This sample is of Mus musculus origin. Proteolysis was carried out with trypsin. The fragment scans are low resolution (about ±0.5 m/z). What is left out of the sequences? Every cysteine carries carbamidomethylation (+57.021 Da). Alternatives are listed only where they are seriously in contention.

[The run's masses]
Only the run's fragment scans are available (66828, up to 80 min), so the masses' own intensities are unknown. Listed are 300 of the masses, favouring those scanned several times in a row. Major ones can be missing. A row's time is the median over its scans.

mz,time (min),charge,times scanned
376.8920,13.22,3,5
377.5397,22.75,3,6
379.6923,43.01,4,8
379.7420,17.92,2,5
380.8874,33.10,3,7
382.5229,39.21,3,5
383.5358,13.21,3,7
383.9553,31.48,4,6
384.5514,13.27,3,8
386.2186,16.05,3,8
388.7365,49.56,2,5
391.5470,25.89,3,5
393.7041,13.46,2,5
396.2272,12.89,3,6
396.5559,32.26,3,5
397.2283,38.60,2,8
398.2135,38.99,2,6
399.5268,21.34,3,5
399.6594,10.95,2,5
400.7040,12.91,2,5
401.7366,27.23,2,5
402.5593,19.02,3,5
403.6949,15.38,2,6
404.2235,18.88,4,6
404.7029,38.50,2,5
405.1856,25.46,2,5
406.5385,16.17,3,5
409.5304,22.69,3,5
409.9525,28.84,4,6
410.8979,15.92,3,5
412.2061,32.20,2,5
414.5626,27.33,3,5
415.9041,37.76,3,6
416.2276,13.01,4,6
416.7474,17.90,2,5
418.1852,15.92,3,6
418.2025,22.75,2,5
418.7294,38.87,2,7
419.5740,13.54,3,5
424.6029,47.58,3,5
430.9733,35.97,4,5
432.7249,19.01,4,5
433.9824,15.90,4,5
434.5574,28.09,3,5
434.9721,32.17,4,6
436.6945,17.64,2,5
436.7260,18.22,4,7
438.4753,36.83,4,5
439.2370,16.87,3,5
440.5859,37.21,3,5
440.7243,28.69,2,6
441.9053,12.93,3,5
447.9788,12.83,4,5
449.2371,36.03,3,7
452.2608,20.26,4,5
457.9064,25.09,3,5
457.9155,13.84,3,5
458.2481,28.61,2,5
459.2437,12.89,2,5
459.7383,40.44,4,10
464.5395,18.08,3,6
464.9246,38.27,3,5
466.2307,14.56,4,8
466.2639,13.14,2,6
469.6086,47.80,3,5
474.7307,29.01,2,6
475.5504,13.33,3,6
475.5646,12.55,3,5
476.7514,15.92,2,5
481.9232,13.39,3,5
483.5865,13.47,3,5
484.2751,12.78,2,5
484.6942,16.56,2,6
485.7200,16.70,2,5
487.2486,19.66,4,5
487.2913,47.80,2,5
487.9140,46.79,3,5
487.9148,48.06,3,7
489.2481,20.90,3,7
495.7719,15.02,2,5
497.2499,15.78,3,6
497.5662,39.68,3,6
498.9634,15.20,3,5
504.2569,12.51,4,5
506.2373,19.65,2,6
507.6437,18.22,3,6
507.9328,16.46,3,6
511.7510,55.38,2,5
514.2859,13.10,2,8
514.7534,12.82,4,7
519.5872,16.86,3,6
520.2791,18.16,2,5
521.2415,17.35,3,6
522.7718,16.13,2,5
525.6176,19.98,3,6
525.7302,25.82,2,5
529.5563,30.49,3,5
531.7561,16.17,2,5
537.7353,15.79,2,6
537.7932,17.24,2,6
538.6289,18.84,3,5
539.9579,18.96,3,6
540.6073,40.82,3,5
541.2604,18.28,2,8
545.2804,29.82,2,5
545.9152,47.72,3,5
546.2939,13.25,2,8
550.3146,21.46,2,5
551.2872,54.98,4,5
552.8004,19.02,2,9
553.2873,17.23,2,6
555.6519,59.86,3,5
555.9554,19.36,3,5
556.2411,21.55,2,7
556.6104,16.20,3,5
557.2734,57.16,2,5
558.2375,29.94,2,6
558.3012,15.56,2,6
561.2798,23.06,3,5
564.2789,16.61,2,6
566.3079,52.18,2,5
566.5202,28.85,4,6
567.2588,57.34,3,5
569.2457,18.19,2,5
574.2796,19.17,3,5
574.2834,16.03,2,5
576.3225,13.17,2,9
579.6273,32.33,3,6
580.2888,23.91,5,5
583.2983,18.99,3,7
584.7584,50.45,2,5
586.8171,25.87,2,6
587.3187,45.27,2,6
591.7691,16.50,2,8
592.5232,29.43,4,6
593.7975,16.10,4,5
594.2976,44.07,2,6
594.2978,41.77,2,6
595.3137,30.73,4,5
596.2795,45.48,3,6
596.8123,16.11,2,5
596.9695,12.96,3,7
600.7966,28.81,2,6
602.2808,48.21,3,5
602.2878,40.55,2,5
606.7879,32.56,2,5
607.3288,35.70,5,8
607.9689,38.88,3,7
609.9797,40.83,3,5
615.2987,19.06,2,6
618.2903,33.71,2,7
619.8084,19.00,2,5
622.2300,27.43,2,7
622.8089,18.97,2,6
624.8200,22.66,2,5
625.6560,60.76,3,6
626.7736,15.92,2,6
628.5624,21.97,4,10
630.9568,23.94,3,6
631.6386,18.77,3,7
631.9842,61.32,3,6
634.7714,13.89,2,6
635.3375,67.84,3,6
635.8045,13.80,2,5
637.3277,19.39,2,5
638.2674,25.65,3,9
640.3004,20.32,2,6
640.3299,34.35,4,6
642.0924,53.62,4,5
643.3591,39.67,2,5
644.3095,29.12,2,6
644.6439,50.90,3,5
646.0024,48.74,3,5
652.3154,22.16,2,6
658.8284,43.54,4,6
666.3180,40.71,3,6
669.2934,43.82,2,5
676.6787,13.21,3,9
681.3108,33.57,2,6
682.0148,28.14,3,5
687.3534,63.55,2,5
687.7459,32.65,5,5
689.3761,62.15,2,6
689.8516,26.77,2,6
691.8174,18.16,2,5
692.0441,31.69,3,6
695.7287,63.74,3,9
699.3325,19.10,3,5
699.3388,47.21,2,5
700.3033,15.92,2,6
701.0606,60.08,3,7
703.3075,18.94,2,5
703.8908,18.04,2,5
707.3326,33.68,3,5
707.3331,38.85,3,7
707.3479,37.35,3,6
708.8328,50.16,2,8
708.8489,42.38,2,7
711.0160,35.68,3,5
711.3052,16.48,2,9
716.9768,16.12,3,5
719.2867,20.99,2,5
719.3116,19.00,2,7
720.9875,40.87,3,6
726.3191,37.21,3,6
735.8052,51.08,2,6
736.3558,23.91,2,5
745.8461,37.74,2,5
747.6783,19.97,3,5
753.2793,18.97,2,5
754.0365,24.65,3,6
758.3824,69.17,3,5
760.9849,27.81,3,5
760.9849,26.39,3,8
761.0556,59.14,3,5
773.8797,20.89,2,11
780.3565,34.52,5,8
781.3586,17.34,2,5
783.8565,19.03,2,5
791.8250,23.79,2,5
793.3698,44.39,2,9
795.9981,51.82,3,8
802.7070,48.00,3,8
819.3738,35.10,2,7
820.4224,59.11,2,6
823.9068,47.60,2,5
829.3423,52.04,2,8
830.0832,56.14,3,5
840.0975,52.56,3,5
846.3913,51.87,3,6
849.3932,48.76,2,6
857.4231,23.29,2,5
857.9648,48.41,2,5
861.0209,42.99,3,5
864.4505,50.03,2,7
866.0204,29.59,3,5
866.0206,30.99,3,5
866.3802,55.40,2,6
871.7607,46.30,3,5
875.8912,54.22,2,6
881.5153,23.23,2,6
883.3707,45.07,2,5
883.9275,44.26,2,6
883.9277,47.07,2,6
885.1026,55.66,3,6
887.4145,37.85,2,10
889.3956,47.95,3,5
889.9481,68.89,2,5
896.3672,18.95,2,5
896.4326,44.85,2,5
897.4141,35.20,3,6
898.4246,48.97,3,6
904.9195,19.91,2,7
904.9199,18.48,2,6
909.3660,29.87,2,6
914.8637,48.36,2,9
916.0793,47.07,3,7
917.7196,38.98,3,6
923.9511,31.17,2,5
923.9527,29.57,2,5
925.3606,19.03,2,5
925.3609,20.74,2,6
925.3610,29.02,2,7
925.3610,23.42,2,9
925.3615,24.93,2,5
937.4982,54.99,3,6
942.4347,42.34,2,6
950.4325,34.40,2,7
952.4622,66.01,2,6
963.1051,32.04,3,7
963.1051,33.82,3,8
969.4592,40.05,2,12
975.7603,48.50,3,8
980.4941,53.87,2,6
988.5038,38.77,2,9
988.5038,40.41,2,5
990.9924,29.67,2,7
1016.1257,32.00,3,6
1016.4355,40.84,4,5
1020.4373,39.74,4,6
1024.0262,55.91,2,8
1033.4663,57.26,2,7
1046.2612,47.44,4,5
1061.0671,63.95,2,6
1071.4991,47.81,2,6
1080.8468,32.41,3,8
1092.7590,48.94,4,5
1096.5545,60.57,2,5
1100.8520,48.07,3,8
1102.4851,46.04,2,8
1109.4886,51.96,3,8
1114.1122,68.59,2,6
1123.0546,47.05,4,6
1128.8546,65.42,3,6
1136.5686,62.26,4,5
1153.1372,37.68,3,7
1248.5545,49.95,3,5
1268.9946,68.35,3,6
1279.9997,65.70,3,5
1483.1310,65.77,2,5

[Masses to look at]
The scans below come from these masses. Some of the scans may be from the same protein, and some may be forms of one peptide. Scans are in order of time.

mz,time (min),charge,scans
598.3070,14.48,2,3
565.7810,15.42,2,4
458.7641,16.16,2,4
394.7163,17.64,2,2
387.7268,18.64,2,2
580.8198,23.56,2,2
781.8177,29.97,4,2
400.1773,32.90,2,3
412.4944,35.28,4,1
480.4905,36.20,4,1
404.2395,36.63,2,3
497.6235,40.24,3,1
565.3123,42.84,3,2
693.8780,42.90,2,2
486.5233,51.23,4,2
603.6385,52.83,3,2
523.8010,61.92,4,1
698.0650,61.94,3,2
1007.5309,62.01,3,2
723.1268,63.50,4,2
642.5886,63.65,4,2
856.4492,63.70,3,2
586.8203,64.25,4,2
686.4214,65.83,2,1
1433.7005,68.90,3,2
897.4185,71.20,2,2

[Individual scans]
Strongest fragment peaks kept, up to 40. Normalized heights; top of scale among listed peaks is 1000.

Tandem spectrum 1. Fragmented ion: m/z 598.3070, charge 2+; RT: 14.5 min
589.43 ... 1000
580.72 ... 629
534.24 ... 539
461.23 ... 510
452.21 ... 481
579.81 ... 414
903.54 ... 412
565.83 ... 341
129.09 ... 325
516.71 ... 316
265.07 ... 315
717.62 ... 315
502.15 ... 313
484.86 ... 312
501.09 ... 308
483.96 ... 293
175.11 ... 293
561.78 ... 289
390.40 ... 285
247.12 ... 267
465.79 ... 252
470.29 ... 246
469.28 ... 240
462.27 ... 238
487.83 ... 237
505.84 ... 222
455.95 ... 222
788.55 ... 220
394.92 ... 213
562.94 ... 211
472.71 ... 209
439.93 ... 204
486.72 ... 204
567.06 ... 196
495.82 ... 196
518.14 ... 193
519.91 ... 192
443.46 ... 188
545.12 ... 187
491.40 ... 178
Best hit: EYDAQKASKR
Assignment confidence: firm, 99%
Alternative assignments: none found
Protein: Leucine-rich repeat-containing protein 59 (Lrrc59, Q922Q8)
Peak identities: 175.11 -> y1 | 265.07 -> a2 | 390.40 -> y3 | 394.92 -> y7++ or b7-H2O++ | 443.46 -> y8-H2O++ or y4-H2O | 452.21 -> y8++ | 461.23 -> y4 | 534.24 -> y9++ | 717.62 -> y6 | 788.55 -> y7 | 903.54 -> y8

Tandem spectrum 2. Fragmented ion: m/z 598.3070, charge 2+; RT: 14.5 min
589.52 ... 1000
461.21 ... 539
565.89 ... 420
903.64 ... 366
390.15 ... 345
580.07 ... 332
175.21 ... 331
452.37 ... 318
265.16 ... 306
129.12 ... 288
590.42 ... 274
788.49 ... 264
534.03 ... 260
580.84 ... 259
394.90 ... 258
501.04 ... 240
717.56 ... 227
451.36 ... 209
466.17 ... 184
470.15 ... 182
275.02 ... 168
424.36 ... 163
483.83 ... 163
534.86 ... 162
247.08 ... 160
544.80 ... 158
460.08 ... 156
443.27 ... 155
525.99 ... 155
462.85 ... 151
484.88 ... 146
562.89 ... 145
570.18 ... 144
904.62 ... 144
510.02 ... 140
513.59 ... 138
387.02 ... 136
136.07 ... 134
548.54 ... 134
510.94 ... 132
Same precursor as scan 1 and at about the same time. Recurring here: scan 1's y1, y6, y8, y8++ and y9++.
Best hit: EYDAQKASKR
Assignment confidence: firm, 99%
Alternative assignments: none found
Protein: Leucine-rich repeat-containing protein 59 (Lrrc59, Q922Q8)
Peak identities: 136.07 -> immonium Y | 175.21 -> y1 | 265.16 -> a2 | 275.02 -> b2-H2O | 390.15 -> y3 or b3-H2O | 394.90 -> y7++ or b7-H2O++ | 443.27 -> y4-H2O or y8-H2O++ | 451.36 -> a4 | 452.37 -> y8++ | 461.21 -> y4 or b4-H2O | 534.03 -> y9++ | 717.56 -> y6 | 788.49 -> y7 or b7-H2O | 903.64 -> y8 | 904.62 -> y8 isotope

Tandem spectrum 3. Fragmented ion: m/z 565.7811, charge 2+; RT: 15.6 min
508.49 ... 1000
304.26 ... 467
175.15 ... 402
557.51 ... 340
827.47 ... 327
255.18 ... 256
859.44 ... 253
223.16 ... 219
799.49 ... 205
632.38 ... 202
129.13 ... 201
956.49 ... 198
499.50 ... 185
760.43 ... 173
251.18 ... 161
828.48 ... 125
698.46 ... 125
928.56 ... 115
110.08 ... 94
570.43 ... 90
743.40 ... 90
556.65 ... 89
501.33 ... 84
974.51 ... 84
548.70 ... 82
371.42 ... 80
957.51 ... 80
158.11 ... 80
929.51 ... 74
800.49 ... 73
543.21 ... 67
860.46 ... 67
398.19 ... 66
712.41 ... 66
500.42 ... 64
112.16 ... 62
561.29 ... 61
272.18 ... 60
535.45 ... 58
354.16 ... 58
Best hit: DRVQAQEER
Assignment confidence: firm, 99%
Alternative assignments: none found
Protein: Coronin-6 (Coro6, Q920M5)
Peak identities: 158.11 -> y1-NH3 | 175.15 -> y1 | 255.18 -> b2-NH3 | 272.18 -> b2 | 304.26 -> y2 | 354.16 -> b3-NH3 | 371.42 -> b3 | 499.50 -> y8-H2O++ or b4 | 508.49 -> y8++ | 543.21 -> y4-H2O | 556.65 -> precursor-H2O++ | 561.29 -> y4 | 570.43 -> b5 | 632.38 -> y5 | 698.46 -> b6 | 743.40 -> y6-NH3 | 760.43 -> y6 | 799.49 -> a7 | 827.47 -> b7 | 828.48 -> b7 isotope | 859.44 -> y7 | 860.46 -> y7 isotope | 928.56 -> a8 | 956.49 -> b8 | 957.51 -> b8 isotope

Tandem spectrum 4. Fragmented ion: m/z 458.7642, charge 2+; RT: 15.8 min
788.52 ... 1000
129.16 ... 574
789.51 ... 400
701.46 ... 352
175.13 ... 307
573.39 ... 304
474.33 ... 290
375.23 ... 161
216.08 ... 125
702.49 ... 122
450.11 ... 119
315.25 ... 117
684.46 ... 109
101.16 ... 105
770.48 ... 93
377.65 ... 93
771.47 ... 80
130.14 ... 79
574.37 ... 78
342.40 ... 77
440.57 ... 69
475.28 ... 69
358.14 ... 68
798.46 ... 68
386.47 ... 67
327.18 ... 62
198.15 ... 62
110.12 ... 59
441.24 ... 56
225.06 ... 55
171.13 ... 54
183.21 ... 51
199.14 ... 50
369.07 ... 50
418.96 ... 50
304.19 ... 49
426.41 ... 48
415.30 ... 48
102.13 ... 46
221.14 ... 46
Best hit: KSQVVAER
Assignment confidence: firm, 99%
Alternative assignments: none found
Protein: Coronin-6 (Coro6, Q920M5)
Peak identities: 101.16 -> a1 | 175.13 -> y1 | 198.15 -> b2-H2O | 216.08 -> b2 | 304.19 -> y2 | 327.18 -> b3-NH3 | 358.14 -> y3-NH3 | 375.23 -> y3 | 415.30 -> a4 | 426.41 -> b4-NH3 | 450.11 -> precursor-H2O++ | 474.33 -> y4 | 475.28 -> y4 isotope | 573.39 -> y5 | 574.37 -> y5 isotope | 684.46 -> y6-NH3 | 701.46 -> y6 | 702.49 -> y6 isotope | 770.48 -> y7-H2O | 788.52 -> y7 | 789.51 -> y7 isotope

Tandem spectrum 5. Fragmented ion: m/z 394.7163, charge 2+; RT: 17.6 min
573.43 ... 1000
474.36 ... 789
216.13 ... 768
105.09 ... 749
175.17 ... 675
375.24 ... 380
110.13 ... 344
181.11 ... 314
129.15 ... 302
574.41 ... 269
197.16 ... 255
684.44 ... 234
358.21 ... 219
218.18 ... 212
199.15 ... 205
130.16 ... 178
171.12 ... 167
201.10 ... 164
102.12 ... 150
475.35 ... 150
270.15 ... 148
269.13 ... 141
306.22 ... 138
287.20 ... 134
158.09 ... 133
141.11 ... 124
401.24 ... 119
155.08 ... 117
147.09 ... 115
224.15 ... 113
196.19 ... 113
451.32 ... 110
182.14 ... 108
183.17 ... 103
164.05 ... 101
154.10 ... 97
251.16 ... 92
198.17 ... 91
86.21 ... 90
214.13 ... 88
Relative to scan 4, the neutral mass is about 128.10 Da lighter. Shared peaks include that scan's y1, y3, y4 and y5.
Best hit: SQVVAER
Assignment confidence: firm, 98%
Alternative assignments: none found
Protein: Coronin-6 (Coro6, Q920M5)
Peak identities: 158.09 -> y1-NH3 | 175.17 -> y1 | 199.15 -> b2-NH3 | 216.13 -> b2 | 287.20 -> a3 or y2-NH3 | 358.21 -> y3-NH3 | 375.24 -> y3 | 474.36 -> y4 | 475.35 -> y4 isotope | 573.43 -> y5 | 574.41 -> y5 isotope | 684.44 -> y6-NH3

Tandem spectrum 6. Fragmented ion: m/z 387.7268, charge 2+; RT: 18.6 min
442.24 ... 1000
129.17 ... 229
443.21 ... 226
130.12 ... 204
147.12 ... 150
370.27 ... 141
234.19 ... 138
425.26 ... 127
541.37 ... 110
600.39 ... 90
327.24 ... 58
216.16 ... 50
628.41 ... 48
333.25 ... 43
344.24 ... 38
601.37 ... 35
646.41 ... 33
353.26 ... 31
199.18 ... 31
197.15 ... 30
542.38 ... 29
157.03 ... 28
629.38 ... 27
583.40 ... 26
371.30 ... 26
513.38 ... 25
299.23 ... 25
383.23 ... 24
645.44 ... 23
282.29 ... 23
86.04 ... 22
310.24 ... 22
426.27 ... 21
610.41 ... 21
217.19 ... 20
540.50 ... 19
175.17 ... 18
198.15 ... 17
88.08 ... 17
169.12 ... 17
Best hit: RGLDVSK
Assignment confidence: firm, 98%
Alternative assignments: none found
Protein: Coronin-6 (Coro6, Q920M5) (or a close relative)
Peak identities: 86.04 -> immonium L/I | 129.17 -> a1 or y1-H2O | 147.12 -> y1 | 197.15 -> b2-NH3 | 216.16 -> y2-H2O | 234.19 -> y2 | 299.23 -> a3 | 310.24 -> b3-NH3 | 327.24 -> b3 | 333.25 -> y3 | 425.26 -> b4-NH3 | 426.27 -> b4-NH3 isotope | 442.24 -> b4 | 443.21 -> b4 isotope | 513.38 -> a5 | 541.37 -> b5 | 542.38 -> b5 isotope | 600.39 -> y6-H2O or a6 | 610.41 -> b6-H2O | 628.41 -> b6

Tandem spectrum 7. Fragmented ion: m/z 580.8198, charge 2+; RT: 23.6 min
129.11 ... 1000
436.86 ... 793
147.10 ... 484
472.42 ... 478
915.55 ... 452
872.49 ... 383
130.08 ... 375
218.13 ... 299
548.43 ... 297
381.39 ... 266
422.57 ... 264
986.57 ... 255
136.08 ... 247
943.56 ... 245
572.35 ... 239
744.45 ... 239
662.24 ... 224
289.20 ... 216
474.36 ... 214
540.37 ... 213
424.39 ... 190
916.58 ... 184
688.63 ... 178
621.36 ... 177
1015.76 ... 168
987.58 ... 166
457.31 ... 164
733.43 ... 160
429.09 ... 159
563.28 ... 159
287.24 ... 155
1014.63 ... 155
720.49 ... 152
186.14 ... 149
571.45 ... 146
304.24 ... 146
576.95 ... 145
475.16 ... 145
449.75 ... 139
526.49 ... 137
Best hit: FRHVFGQAAK
Assignment confidence: firm, 99%
Alternative assignments: none found
Protein: Coronin-6 (Coro6, Q920M5)
Peak identities: 129.11 -> y1-H2O | 147.10 -> y1 | 218.13 -> y2 | 287.24 -> b2-NH3 | 289.20 -> y3 | 304.24 -> b2 | 424.39 -> b3-NH3 | 436.86 -> b7++ | 457.31 -> y5-NH3 | 472.42 -> b8++ | 474.36 -> y5 | 540.37 -> b4 | 621.36 -> y6 | 720.49 -> y7 | 744.45 -> b6 | 872.49 -> b7 | 915.55 -> a8 | 943.56 -> b8 | 986.57 -> a9 | 1014.63 -> b9

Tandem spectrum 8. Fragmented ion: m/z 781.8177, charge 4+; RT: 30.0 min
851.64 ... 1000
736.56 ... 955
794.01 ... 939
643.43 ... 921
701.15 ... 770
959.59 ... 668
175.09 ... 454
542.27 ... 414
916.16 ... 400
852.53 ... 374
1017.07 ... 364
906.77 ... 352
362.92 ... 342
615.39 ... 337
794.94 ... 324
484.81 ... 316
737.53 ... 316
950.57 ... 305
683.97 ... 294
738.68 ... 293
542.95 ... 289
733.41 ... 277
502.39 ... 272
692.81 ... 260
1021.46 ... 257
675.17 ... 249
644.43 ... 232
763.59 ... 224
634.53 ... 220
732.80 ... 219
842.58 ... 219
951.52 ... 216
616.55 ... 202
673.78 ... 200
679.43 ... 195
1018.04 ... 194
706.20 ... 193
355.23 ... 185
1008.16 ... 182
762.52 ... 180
Best hit: DKEEIFGSDADSEDDADSDDEDRGQAHR
Assignment confidence: firm, 99%
Alternative assignments: none found
Protein: RNA polymerase II-associated factor 1 homolog (Paf1, Q8K2T8)
Peak identities: 175.09 -> y1 | 355.23 -> b3-H2O | 362.92 -> y6++ | 484.81 -> y8++ | 502.39 -> b4 | 615.39 -> b5 | 643.43 -> y11++ | 701.15 -> y12++ | 736.56 -> y13++ | 762.52 -> b6 | 794.01 -> y14++ | 842.58 -> y15-H2O++ | 851.64 -> y15++ | 916.16 -> y16++ | 959.59 -> y17++ | 1008.16 -> y18-H2O++ | 1017.07 -> y18++ | 1021.46 -> b9 or b19++

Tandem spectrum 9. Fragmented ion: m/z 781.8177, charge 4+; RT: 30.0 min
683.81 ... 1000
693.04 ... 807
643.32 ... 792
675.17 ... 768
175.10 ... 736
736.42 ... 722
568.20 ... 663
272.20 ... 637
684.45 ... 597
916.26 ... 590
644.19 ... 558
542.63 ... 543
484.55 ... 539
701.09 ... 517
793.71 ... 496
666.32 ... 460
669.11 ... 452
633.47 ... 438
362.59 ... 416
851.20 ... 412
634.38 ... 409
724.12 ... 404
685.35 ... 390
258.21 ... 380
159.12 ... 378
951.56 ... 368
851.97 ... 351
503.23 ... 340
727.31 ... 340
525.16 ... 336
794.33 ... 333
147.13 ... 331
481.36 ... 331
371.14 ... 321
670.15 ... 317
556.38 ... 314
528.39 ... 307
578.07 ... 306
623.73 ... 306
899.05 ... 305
Same precursor as scan 8 and at about the same time. Shared peaks include that scan's y1, y14++, y15++ and y16++.
Best hit: DKEEIFGSDADSEDDADSDDEDRGQAHR
Assignment confidence: good, 90%
Alternative assignments: none found
Protein: RNA polymerase II-associated factor 1 homolog (Paf1, Q8K2T8)
Peak identities: 175.10 -> y1 | 568.20 -> y5 | 724.12 -> y6 | 793.71 -> y14++ | 851.20 -> y15++ | 916.26 -> y16++

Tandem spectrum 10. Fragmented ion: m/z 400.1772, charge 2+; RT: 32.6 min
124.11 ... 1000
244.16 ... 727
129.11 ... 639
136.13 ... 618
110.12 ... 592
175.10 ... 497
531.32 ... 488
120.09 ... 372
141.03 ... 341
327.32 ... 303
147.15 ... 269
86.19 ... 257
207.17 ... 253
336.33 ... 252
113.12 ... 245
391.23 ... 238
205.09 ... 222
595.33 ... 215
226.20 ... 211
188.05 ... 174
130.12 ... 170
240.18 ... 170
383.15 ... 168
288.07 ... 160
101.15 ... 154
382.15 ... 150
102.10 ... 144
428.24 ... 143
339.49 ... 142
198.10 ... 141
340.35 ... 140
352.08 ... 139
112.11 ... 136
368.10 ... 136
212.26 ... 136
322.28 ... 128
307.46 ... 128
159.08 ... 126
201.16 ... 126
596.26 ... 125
Best hit: GM(+15.99)GFM(+15.99)PK
Assignment confidence: good, 95%
Alternative assignments: none found
Protein: Coronin-6 (Coro6, Q920M5)
Peak identities: 120.09 -> immonium F | 129.11 -> y1-H2O | 147.15 -> y1 | 205.09 -> b2 | 226.20 -> y2-H2O | 244.16 -> y2 | 595.33 -> y5

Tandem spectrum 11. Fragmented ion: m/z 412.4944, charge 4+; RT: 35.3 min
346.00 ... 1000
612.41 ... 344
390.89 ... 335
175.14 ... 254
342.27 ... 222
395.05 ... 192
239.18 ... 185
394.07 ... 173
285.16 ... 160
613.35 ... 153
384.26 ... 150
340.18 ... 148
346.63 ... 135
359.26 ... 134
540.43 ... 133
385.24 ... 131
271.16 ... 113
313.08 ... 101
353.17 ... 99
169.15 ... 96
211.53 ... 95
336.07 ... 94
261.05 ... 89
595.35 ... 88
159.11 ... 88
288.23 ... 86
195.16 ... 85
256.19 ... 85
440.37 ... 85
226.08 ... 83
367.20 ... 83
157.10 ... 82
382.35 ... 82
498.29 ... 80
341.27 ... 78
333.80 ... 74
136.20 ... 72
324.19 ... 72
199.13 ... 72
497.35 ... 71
Best hit: RNILDVRPPASPRR
Assignment confidence: firm, 99%
Alternative assignments: none found
Protein: Coronin-6 (Coro6, Q920M5)
Peak identities: 136.20 -> b2++ | 175.14 -> y1 | 271.16 -> b2 | 346.00 -> y9+++ | 367.20 -> b3-NH3 | 384.26 -> b3 | 390.89 -> y7++ | 595.35 -> b5-NH3 | 612.41 -> b5 | 613.35 -> b5 isotope

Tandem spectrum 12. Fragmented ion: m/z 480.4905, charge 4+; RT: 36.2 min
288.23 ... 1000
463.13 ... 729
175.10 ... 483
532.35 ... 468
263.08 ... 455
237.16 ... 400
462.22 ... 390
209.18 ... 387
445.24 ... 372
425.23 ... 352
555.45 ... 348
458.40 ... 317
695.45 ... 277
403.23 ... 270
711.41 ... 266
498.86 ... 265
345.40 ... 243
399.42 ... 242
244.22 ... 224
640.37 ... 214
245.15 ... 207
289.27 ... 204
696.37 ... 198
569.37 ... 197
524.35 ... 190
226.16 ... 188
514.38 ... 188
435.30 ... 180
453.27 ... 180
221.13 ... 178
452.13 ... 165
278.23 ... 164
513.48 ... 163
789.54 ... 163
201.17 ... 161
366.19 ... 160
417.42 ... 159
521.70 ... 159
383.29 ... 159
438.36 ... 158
Best hit: HVFGQAAKADQAYEDIR
Assignment confidence: firm, 99%
Alternative assignments: none found
Protein: Coronin-6 (Coro6, Q920M5)
Peak identities: 175.10 -> y1 | 209.18 -> a2 | 221.13 -> b4++ | 237.16 -> b2 | 288.23 -> y2 | 366.19 -> b3-H2O | 403.23 -> y3 | 513.48 -> b10++ | 532.35 -> y4 | 569.37 -> b5 | 640.37 -> b6 or y11++ | 695.45 -> y5 | 711.41 -> b7

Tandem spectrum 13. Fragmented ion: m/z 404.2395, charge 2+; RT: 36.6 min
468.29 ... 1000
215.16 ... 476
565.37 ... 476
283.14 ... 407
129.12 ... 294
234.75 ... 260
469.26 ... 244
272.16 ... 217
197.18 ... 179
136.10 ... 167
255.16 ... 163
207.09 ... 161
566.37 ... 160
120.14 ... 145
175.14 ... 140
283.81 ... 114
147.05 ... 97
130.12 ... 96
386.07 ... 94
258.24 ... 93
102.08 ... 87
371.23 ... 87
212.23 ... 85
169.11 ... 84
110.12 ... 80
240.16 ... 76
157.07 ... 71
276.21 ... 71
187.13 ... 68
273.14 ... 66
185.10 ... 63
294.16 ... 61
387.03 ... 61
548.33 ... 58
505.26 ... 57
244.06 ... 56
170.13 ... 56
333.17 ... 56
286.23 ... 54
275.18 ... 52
Best hit: EIPPVPR
Assignment confidence: firm, 99%
Alternative assignments: none found
Protein: Collagen alpha-1(VIII) chain (Col8a1, Q00780)
Peak identities: 102.08 -> a1 | 157.07 -> y1-H2O | 175.14 -> y1 | 215.16 -> a2 | 234.75 -> y4++ | 255.16 -> y2-NH3 | 272.16 -> y2 | 283.14 -> y5++ | 371.23 -> y3 | 468.29 -> y4 | 469.26 -> y4 isotope | 548.33 -> y5-NH3 | 565.37 -> y5 | 566.37 -> y5 isotope

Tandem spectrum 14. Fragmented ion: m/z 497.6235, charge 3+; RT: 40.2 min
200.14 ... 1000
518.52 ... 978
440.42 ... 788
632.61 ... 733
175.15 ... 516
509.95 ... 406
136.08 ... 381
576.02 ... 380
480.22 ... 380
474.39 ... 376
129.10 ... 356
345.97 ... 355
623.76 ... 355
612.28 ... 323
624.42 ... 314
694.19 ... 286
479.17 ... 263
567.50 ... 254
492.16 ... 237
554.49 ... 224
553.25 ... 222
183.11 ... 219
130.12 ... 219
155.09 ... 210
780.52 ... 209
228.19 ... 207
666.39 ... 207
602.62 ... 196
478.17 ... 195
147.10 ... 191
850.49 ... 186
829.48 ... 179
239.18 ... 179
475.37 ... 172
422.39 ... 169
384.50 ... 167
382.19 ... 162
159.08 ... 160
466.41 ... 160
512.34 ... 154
Compared with scan 11, the neutral mass is about 156.10 Da lighter. The peaks in common include scan 11's b2++, b5 and y1.
Best hit: RNILDVRPPASPR
Assignment confidence: firm, 98%
Alternative assignments: none found
Protein: Coronin-6 (Coro6, Q920M5)
Peak identities: 129.10 -> a1 | 136.08 -> b2++ | 175.15 -> y1 | 440.42 -> y8++ | 554.49 -> y10++ | 612.28 -> b5 | 624.42 -> y6 | 780.52 -> y7

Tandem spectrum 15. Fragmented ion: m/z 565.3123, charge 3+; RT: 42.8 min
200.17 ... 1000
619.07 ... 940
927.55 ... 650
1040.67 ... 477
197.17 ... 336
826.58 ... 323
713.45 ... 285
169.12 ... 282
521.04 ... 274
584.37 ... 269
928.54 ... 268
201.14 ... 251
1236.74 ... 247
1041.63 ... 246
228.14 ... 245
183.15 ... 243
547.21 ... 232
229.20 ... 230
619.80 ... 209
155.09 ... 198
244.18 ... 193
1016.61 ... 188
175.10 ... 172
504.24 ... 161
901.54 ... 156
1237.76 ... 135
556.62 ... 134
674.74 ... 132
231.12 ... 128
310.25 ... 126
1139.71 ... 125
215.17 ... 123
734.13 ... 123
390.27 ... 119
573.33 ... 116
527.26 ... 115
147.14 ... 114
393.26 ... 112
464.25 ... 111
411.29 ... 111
Best hit: NITEPVITLEGHSKR
Assignment confidence: firm, 99%
Alternative assignments: none found
Protein: Coronin-6 (Coro6, Q920M5)
Peak identities: 175.10 -> y1 | 200.17 -> a2 | 228.14 -> b2 | 310.25 -> y8+++ | 390.27 -> y3 | 464.25 -> y8++ | 521.04 -> y9++ | 527.26 -> y4 | 584.37 -> y5 | 619.07 -> y11++ | 713.45 -> y6 | 734.13 -> y13++ | 826.58 -> y7 | 927.55 -> y8 | 928.54 -> y8 isotope | 1040.67 -> y9 | 1041.63 -> y9 isotope | 1139.71 -> y10 | 1236.74 -> y11 | 1237.76 -> y11 isotope

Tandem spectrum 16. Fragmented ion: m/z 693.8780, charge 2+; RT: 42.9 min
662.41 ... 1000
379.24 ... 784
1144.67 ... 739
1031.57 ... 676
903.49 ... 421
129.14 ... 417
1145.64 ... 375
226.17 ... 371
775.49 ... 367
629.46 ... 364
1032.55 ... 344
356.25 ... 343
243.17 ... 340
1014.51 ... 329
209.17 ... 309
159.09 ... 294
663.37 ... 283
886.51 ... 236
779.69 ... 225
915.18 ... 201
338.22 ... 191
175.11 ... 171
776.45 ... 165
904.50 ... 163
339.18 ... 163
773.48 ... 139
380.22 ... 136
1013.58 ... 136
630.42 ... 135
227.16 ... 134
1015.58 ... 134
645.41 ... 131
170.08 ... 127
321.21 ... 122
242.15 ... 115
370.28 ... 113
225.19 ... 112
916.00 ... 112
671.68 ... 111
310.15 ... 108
Best hit: NKLQQLPADFGR
Assignment confidence: firm, 99%
Alternative assignments: none found
Protein: Leucine-rich repeat-containing protein 59 (Lrrc59, Q922Q8)
Peak identities: 175.11 -> y1 | 225.19 -> b2-H2O | 226.17 -> b2-NH3 | 243.17 -> b2 | 338.22 -> b3-H2O | 356.25 -> b3 | 379.24 -> y3 | 380.22 -> y3 isotope | 645.41 -> y6-NH3 | 662.41 -> y6 | 663.37 -> y6 isotope | 775.49 -> y7 | 776.45 -> y7 isotope | 886.51 -> y8-NH3 | 903.49 -> y8 | 904.50 -> y8 isotope | 1013.58 -> y9-H2O | 1014.51 -> y9-NH3 | 1015.58 -> y9-NH3 isotope | 1031.57 -> y9 | 1032.55 -> y9 isotope | 1144.67 -> y10 | 1145.64 -> y10 isotope

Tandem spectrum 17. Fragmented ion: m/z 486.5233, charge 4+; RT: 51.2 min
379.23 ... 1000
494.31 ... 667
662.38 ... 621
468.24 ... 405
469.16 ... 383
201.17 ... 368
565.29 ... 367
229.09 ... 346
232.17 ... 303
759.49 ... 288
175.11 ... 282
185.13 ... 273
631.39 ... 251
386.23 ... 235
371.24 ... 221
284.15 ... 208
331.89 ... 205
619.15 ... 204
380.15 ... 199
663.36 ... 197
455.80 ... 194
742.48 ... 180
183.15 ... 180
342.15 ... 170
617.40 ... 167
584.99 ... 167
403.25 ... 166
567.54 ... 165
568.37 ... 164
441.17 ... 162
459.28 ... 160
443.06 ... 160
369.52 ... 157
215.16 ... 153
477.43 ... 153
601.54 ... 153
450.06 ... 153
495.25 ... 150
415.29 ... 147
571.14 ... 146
Relative to scan 16, the neutral mass is about 556.32 Da heavier. Shared peaks include scan 16's y1, y3 and y6.
Best hit: LDLSKNKLQQLPADFGR
Assignment confidence: firm, 99%
Alternative assignments: none found
Protein: Leucine-rich repeat-containing protein 59 (Lrrc59, Q922Q8)
Peak identities: 175.11 -> y1 | 201.17 -> a2 | 215.16 -> y2-NH3 or b4++ | 229.09 -> b2 | 232.17 -> y2 | 331.89 -> y6++ | 342.15 -> b3 | 379.23 -> y3 | 380.15 -> y3 isotope | 494.31 -> y4 | 495.25 -> y4 isotope | 565.29 -> y5 | 584.99 -> b10++ | 662.38 -> y6 | 663.36 -> y6 isotope

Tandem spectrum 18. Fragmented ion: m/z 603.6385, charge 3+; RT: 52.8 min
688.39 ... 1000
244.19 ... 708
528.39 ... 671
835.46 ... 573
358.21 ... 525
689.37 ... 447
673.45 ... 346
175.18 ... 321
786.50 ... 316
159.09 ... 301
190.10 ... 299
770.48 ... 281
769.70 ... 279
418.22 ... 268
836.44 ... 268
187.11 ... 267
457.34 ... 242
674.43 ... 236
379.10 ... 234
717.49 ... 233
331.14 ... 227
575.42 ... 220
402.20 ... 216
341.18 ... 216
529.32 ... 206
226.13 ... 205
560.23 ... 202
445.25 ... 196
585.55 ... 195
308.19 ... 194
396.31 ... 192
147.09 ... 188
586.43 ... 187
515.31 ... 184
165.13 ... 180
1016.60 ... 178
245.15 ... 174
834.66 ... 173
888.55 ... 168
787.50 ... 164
Best hit: VSKVTWDSAFCAVNPK
Assignment confidence: firm, 99%
Alternative assignments: none found
Protein: Coronin-6 (Coro6, Q920M5)
Peak identities: 147.09 -> y1 | 159.09 -> immonium W | 187.11 -> b2 | 226.13 -> y2-H2O | 244.19 -> y2 | 341.18 -> y3-NH3 | 358.21 -> y3 | 396.31 -> b4-H2O | 418.22 -> y7++ | 457.34 -> y4 | 515.31 -> b5 | 528.39 -> y5 | 529.32 -> y5 isotope | 673.45 -> a6 | 688.39 -> y6 | 689.37 -> y6 isotope | 717.49 -> b13-H2O++ | 835.46 -> y7 | 836.44 -> y7 isotope

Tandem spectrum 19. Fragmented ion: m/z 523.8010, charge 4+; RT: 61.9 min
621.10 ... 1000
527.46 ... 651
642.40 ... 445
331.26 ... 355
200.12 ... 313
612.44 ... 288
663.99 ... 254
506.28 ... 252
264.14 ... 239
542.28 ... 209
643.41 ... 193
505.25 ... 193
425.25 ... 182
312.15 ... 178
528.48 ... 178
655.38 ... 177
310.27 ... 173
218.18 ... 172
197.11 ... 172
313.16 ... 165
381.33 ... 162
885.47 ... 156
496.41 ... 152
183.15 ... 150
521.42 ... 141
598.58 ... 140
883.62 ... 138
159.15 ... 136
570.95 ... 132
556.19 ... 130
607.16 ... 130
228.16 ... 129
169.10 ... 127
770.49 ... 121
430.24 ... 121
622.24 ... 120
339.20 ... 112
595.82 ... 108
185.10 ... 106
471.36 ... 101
Best hit: NLKWLDLKDNPLDPVLAK
Assignment confidence: firm, 99%
Alternative assignments: none found
Protein: Leucine-rich repeat-containing protein 59 (Lrrc59, Q922Q8)
Peak identities: 159.15 -> immonium W | 200.12 -> a2 or y2-H2O | 218.18 -> y2 | 228.16 -> b2 | 331.26 -> y3 | 339.20 -> b3-NH3 | 430.24 -> y4 | 506.28 -> b8++ | 527.46 -> y5 | 528.48 -> y5 isotope | 542.28 -> b4 | 621.10 -> b10++ | 642.40 -> y6 | 643.41 -> y6 isotope | 655.38 -> b5 | 770.49 -> b6 | 883.62 -> b7

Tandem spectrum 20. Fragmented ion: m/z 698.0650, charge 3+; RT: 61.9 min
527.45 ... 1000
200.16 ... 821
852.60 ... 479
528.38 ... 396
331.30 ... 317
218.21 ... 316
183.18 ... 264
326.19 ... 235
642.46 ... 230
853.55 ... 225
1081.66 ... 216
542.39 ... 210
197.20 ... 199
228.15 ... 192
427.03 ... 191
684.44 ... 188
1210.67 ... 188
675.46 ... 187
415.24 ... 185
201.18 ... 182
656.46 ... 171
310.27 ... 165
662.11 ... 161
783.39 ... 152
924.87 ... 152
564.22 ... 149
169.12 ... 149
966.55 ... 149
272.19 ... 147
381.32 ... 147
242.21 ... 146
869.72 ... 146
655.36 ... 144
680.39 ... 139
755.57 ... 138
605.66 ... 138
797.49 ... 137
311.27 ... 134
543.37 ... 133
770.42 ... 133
Same neutral mass as scan 19, in a different charge state and at about the same time. The peaks in common include that scan's b2, b4, b5, b6, y2, y3, y5 and y6.
Best hit: NLKWLDLKDNPLDPVLAK
Assignment confidence: firm, 99%
Alternative assignments: none found
Protein: Leucine-rich repeat-containing protein 59 (Lrrc59, Q922Q8)
Peak identities: 200.16 -> a2 or y2-H2O | 218.21 -> y2 | 228.15 -> b2 | 331.30 -> y3 | 427.03 -> y8++ | 527.45 -> y5 | 528.38 -> y5 isotope | 542.39 -> b4 | 564.22 -> b9++ | 605.66 -> y11++ | 642.46 -> y6 | 655.36 -> b5 | 662.11 -> y12++ | 755.57 -> y7 | 770.42 -> b6 | 783.39 -> b13++ | 852.60 -> y8 | 853.55 -> y8 isotope | 966.55 -> y9 | 1081.66 -> y10

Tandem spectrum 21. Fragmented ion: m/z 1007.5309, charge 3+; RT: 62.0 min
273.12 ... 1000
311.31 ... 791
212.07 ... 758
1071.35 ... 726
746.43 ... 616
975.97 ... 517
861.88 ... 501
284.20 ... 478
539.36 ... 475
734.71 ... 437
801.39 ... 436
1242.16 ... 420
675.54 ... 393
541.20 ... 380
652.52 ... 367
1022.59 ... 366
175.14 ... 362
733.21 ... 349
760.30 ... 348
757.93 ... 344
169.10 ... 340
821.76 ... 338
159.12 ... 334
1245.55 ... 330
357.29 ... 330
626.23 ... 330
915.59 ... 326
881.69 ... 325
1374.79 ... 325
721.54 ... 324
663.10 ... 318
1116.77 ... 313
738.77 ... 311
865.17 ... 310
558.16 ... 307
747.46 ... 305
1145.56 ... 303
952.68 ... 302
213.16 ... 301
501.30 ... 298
Best hit: IDPNVLLDPADEKLLEEEIQAPTSSKR
Assignment confidence: good, 90%
Alternative assignments: none found
Protein: RNA polymerase II-associated factor 1 homolog (Paf1, Q8K2T8)
Peak identities: 175.14 -> y1 | 539.36 -> b5 | 652.52 -> b6 | 675.54 -> y6 | 746.43 -> y7 | 747.46 -> y7 isotope | 801.39 -> y14++ | 865.17 -> y15++ | 1022.59 -> y18++ | 1071.35 -> y19++ | 1116.77 -> y10 | 1245.55 -> y11 | 1374.79 -> y12

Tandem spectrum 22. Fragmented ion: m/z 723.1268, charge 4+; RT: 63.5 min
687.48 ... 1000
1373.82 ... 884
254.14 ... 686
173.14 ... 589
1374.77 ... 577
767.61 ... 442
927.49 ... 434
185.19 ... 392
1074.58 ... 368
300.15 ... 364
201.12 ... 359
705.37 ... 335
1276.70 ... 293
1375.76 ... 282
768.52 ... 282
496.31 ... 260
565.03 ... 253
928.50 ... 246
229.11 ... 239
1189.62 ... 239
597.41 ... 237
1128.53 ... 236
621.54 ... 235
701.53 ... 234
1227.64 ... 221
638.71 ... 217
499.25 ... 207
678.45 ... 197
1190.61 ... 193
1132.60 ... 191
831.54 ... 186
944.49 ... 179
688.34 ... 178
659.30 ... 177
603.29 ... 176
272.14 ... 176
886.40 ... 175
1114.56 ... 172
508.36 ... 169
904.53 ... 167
Best hit: ATVLDLSCNKLSTLPSDFCGLTHLVK
Assignment confidence: good, 90%
Alternative assignments: none found
Protein: Leucine-rich repeat-containing protein 59 (Lrrc59, Q922Q8)
Peak identities: 173.14 -> b2 | 229.11 -> y2-NH3 | 254.14 -> b3-H2O | 272.14 -> b3 | 496.31 -> y4 | 597.41 -> y5 | 687.48 -> y12++ | 767.61 -> y7 | 768.52 -> y7 isotope | 927.49 -> y8 | 928.50 -> y8 isotope | 1074.58 -> y9 | 1189.62 -> y10 | 1190.61 -> y10 isotope | 1276.70 -> y11 | 1373.82 -> y12 | 1374.77 -> y12 isotope

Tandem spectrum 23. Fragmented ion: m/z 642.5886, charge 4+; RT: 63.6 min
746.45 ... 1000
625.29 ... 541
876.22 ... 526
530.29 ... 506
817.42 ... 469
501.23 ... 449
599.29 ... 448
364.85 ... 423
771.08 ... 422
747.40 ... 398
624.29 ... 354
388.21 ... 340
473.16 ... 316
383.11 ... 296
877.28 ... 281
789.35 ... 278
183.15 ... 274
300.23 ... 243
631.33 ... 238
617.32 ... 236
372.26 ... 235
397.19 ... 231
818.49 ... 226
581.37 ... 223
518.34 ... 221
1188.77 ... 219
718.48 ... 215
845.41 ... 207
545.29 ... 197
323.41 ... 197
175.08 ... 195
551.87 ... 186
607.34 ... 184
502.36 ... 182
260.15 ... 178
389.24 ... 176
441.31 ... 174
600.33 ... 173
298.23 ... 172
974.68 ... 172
Best hit: RSQSASEAPLSQHTLETLLEEIK
Assignment confidence: firm, 99%
Alternative assignments: none found
Protein: Coronin-6 (Coro6, Q920M5)
Peak identities: 260.15 -> y2 | 372.26 -> b3 | 389.24 -> y3 | 441.31 -> b4-H2O | 518.34 -> y4 | 530.29 -> b5 | 599.29 -> b6-H2O | 617.32 -> b6 | 631.33 -> y5 | 746.45 -> b7 | 747.40 -> b7 isotope | 771.08 -> y13++ | 817.42 -> b8 | 818.49 -> b8 isotope | 845.41 -> y7 | 876.22 -> y15++ | 974.68 -> y8 | 1188.77 -> y10

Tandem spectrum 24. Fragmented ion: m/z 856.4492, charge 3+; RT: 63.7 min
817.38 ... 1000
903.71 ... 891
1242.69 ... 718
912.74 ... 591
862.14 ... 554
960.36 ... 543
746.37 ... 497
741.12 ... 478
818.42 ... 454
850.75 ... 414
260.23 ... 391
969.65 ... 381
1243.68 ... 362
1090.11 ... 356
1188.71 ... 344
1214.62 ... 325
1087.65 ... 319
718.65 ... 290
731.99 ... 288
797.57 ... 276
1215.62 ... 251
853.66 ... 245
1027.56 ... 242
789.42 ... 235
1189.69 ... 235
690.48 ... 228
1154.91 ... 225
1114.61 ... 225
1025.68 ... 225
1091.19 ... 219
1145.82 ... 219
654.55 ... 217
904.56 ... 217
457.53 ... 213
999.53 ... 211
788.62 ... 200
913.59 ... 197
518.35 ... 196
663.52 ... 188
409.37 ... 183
The same neutral mass as scan 23, at another charge and at about the same time. The peaks in common include scan 23's b7, b8, y2, y4 and y10.
Best hit: RSQSASEAPLSQHTLETLLEEIK
Assignment confidence: firm, 99%
Alternative assignments: none found
Protein: Coronin-6 (Coro6, Q920M5)
Peak identities: 260.23 -> y2 | 409.37 -> b8++ | 518.35 -> y4 | 654.55 -> y11-H2O++ | 663.52 -> y11++ | 690.48 -> b13++ | 718.65 -> y12-H2O++ | 731.99 -> b14-H2O++ | 741.12 -> b14++ | 746.37 -> b7 | 788.62 -> b15-H2O++ | 789.42 -> a8 | 797.57 -> b15++ | 817.38 -> b8 | 818.42 -> b8 isotope | 850.75 -> precursor-H2O+++ | 862.14 -> b16++ | 903.71 -> b17-H2O++ | 912.74 -> b17++ | 999.53 -> a10 | 1025.68 -> b19++ | 1027.56 -> b10 | 1087.65 -> y9 | 1090.11 -> b20++ | 1114.61 -> b11 | 1145.82 -> b21-H2O++ | 1154.91 -> b21++ | 1188.71 -> y10 | 1189.69 -> y10 isotope | 1242.69 -> b12 | 1243.68 -> b12 isotope

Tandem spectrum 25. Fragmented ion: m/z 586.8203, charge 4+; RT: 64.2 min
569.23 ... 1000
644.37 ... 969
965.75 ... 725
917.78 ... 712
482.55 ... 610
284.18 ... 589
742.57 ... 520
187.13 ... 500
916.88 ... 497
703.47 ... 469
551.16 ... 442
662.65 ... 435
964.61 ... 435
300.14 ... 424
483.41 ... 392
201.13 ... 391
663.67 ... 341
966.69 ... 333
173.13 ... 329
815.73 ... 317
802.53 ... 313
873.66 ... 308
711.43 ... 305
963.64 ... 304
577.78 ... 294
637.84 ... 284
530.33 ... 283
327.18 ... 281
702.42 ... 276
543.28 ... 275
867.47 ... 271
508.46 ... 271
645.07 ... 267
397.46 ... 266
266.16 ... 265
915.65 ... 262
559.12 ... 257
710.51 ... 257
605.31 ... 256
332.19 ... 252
Best hit: LSTLPSDFCGLTHLVKLDLSK
Assignment confidence: firm, 99%
Alternative assignments: none found
Protein: Leucine-rich repeat-containing protein 59 (Lrrc59, Q922Q8)
Peak identities: 173.13 -> a2 | 201.13 -> b2 | 284.18 -> b3-H2O | 577.78 -> y10++ | 637.84 -> b12-H2O++ | 644.37 -> y17+++ | 662.65 -> y12++ | 703.47 -> y6 | 742.57 -> y13++ | 802.53 -> y7 | 815.73 -> y14++ | 873.66 -> y15++ | 915.65 -> y8 | 916.88 -> y16++ | 965.75 -> y17++

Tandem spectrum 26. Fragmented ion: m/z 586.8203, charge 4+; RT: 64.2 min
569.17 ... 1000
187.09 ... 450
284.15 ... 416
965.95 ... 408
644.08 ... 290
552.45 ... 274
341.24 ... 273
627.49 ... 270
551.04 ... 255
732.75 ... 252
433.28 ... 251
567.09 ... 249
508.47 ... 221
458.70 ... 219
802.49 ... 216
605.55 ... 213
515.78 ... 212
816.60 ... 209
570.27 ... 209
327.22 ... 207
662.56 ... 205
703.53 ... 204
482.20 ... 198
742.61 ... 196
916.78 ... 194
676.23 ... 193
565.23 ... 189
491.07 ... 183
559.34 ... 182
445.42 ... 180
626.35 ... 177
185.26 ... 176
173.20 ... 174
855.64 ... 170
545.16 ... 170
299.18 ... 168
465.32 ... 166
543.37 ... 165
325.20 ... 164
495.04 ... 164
The same precursor as scan 25 and at about the same time. The peaks in common include that scan's y6, y7, y12++, y13++ and y17++.
Best hit: LSTLPSDFCGLTHLVKLDLSK
Assignment confidence: good, 90%
Alternative assignments: none found
Protein: Leucine-rich repeat-containing protein 59 (Lrrc59, Q922Q8)
Peak identities: 173.20 -> a2 | 284.15 -> b3-H2O | 662.56 -> y12++ | 703.53 -> y6 | 742.61 -> y13++ | 802.49 -> y7 | 965.95 -> y17++

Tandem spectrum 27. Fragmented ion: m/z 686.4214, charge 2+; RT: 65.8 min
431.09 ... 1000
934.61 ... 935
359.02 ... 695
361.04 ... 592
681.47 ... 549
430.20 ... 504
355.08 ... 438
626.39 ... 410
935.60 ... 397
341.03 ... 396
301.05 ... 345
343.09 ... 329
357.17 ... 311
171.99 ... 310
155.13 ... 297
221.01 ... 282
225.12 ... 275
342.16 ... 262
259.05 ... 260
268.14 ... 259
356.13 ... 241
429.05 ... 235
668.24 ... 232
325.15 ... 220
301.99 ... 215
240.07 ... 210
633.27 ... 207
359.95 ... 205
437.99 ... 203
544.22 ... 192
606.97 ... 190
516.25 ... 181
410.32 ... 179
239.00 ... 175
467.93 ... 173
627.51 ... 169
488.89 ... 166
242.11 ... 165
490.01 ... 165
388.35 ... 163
Best hit: GLPGLPGVPGLLGPK
Assignment confidence: good, 90%
Alternative assignments: none found
Protein: Collagen alpha-1(VIII) chain (Col8a1, Q00780)
Peak identities: 240.07 -> a3 | 268.14 -> b3 | 301.05 -> y3 | 325.15 -> b4 | 341.03 -> y7++ | 410.32 -> a5 | 467.93 -> y10++ | 681.47 -> y7 | 934.61 -> y10 | 935.60 -> y10 isotope

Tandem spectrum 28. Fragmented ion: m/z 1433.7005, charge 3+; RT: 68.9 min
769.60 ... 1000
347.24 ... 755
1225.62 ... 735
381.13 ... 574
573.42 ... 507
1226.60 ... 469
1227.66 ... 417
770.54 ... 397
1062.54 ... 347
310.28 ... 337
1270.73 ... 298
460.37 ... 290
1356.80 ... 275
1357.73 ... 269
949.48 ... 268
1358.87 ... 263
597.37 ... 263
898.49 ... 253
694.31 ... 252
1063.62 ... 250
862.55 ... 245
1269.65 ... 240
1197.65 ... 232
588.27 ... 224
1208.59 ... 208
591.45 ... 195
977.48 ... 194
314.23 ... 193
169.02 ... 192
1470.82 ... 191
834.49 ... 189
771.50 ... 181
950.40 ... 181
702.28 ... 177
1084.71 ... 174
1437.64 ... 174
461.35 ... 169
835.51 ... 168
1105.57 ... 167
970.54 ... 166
Best hit: KSDLFQDDLYPDTPGPEPALEADEWLSGQDAEPVLISLK
Assignment confidence: good, 90%
Alternative assignments: none found
Protein: Coronin-6 (Coro6, Q920M5)
Peak identities: 314.23 -> b3-NH3 | 347.24 -> y3 | 460.37 -> y4 | 573.42 -> y5 | 591.45 -> b5 | 702.28 -> b6-NH3 | 769.60 -> y7 | 770.54 -> y7 isotope | 834.49 -> b7 | 898.49 -> y8 | 949.48 -> b8 | 950.40 -> b8 isotope | 1062.54 -> b9 | 1063.62 -> b9 isotope | 1084.71 -> y10 | 1197.65 -> a10 | 1208.59 -> b10-NH3 | 1225.62 -> b10 | 1226.60 -> b10 isotope | 1269.65 -> y12 | 1356.80 -> y13 | 1357.73 -> y13 isotope | 1437.64 -> b12

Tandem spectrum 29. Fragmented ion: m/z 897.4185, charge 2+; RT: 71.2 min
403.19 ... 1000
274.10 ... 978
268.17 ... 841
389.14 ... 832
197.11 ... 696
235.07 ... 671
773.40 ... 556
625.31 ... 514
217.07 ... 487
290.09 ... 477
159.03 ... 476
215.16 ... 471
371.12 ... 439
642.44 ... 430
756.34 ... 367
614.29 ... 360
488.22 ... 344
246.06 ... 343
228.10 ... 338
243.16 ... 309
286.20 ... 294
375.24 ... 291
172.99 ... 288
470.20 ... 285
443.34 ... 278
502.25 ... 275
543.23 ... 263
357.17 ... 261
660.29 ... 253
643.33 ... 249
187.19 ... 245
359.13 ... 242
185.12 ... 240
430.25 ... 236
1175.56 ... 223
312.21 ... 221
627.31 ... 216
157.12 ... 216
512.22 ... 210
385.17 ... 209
Best hit: ITALENMLCELVDGTD
Assignment confidence: good, 90%
Alternative assignments: none found
Protein: Coronin-6 (Coro6, Q920M5)
Peak identities: 187.19 -> a2 | 197.11 -> b2-H2O | 215.16 -> b2 | 217.07 -> y2-H2O | 235.07 -> y2 | 268.17 -> b3-H2O | 274.10 -> y3-H2O | 286.20 -> b3 | 389.14 -> y4-H2O | 488.22 -> y5-H2O | 625.31 -> b6-NH3 | 642.44 -> b6 | 756.34 -> b7-NH3 | 773.40 -> b7 | 1175.56 -> b10

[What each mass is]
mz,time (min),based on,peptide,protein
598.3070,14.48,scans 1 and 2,EYDAQKASKR,Lrrc59
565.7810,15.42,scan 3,DRVQAQEER,Coro6
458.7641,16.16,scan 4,KSQVVAER,Coro6
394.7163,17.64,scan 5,SQVVAER,Coro6
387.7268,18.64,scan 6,RGLDVSK,Coro6 (or a close relative)
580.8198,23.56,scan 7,FRHVFGQAAK,Coro6
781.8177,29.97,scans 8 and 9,DKEEIFGSDADSEDDADSDDEDRGQAHR,Paf1
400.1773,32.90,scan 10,GM(+15.99)GFM(+15.99)PK,Coro6
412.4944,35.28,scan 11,RNILDVRPPASPRR,Coro6
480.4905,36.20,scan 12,HVFGQAAKADQAYEDIR,Coro6
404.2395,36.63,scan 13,EIPPVPR,Col8a1
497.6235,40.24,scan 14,RNILDVRPPASPR,Coro6
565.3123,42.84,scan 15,NITEPVITLEGHSKR,Coro6
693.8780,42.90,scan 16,NKLQQLPADFGR,Lrrc59
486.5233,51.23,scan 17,LDLSKNKLQQLPADFGR,Lrrc59
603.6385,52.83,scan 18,VSKVTWDSAFCAVNPK,Coro6
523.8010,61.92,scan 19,NLKWLDLKDNPLDPVLAK,Lrrc59
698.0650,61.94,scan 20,NLKWLDLKDNPLDPVLAK,Lrrc59
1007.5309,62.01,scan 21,IDPNVLLDPADEKLLEEEIQAPTSSKR,Paf1
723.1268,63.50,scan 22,ATVLDLSCNKLSTLPSDFCGLTHLVK,Lrrc59
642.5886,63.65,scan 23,RSQSASEAPLSQHTLETLLEEIK,Coro6
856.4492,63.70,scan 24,RSQSASEAPLSQHTLETLLEEIK,Coro6
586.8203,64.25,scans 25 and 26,LSTLPSDFCGLTHLVKLDLSK,Lrrc59
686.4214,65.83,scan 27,GLPGLPGVPGLLGPK,Col8a1
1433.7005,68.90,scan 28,KSDLFQDDLYPDTPGPEPALEADEWLSGQDAEPVLISLK,Coro6
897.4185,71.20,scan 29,ITALENMLCELVDGTD,Coro6

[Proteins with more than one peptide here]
- Scans 1, 2, 16, 17, 19, 20, 22, 25 and 26: 6 peptides of Leucine-rich repeat-containing protein 59 (Lrrc59, Q922Q8). These scans cover residues 41-83, 109-126 and 202-211 of its 307 residues.
- Scans 3, 4, 5, 6, 7, 10, 11, 12, 14, 15, 18, 23, 24, 28 and 29: 14 peptides of Coronin-6 (Coro6, Q920M5). These scans cover residues 11-45, 119-133, 206-213, 317-330, 354-392, 408-443 and 447-471 of its 471 residues. 1 of the peptides could also come from a close relative.
- Scans 8, 9 and 21: 2 peptides of RNA polymerase II-associated factor 1 homolog (Paf1, Q8K2T8). These scans cover residues 94-120 and 449-476 of its 535 residues.
- Scans 13 and 27: 2 peptides of Collagen alpha-1(VIII) chain (Col8a1, Q00780). These scans cover residues 92-98 and 469-483 of its 744 residues.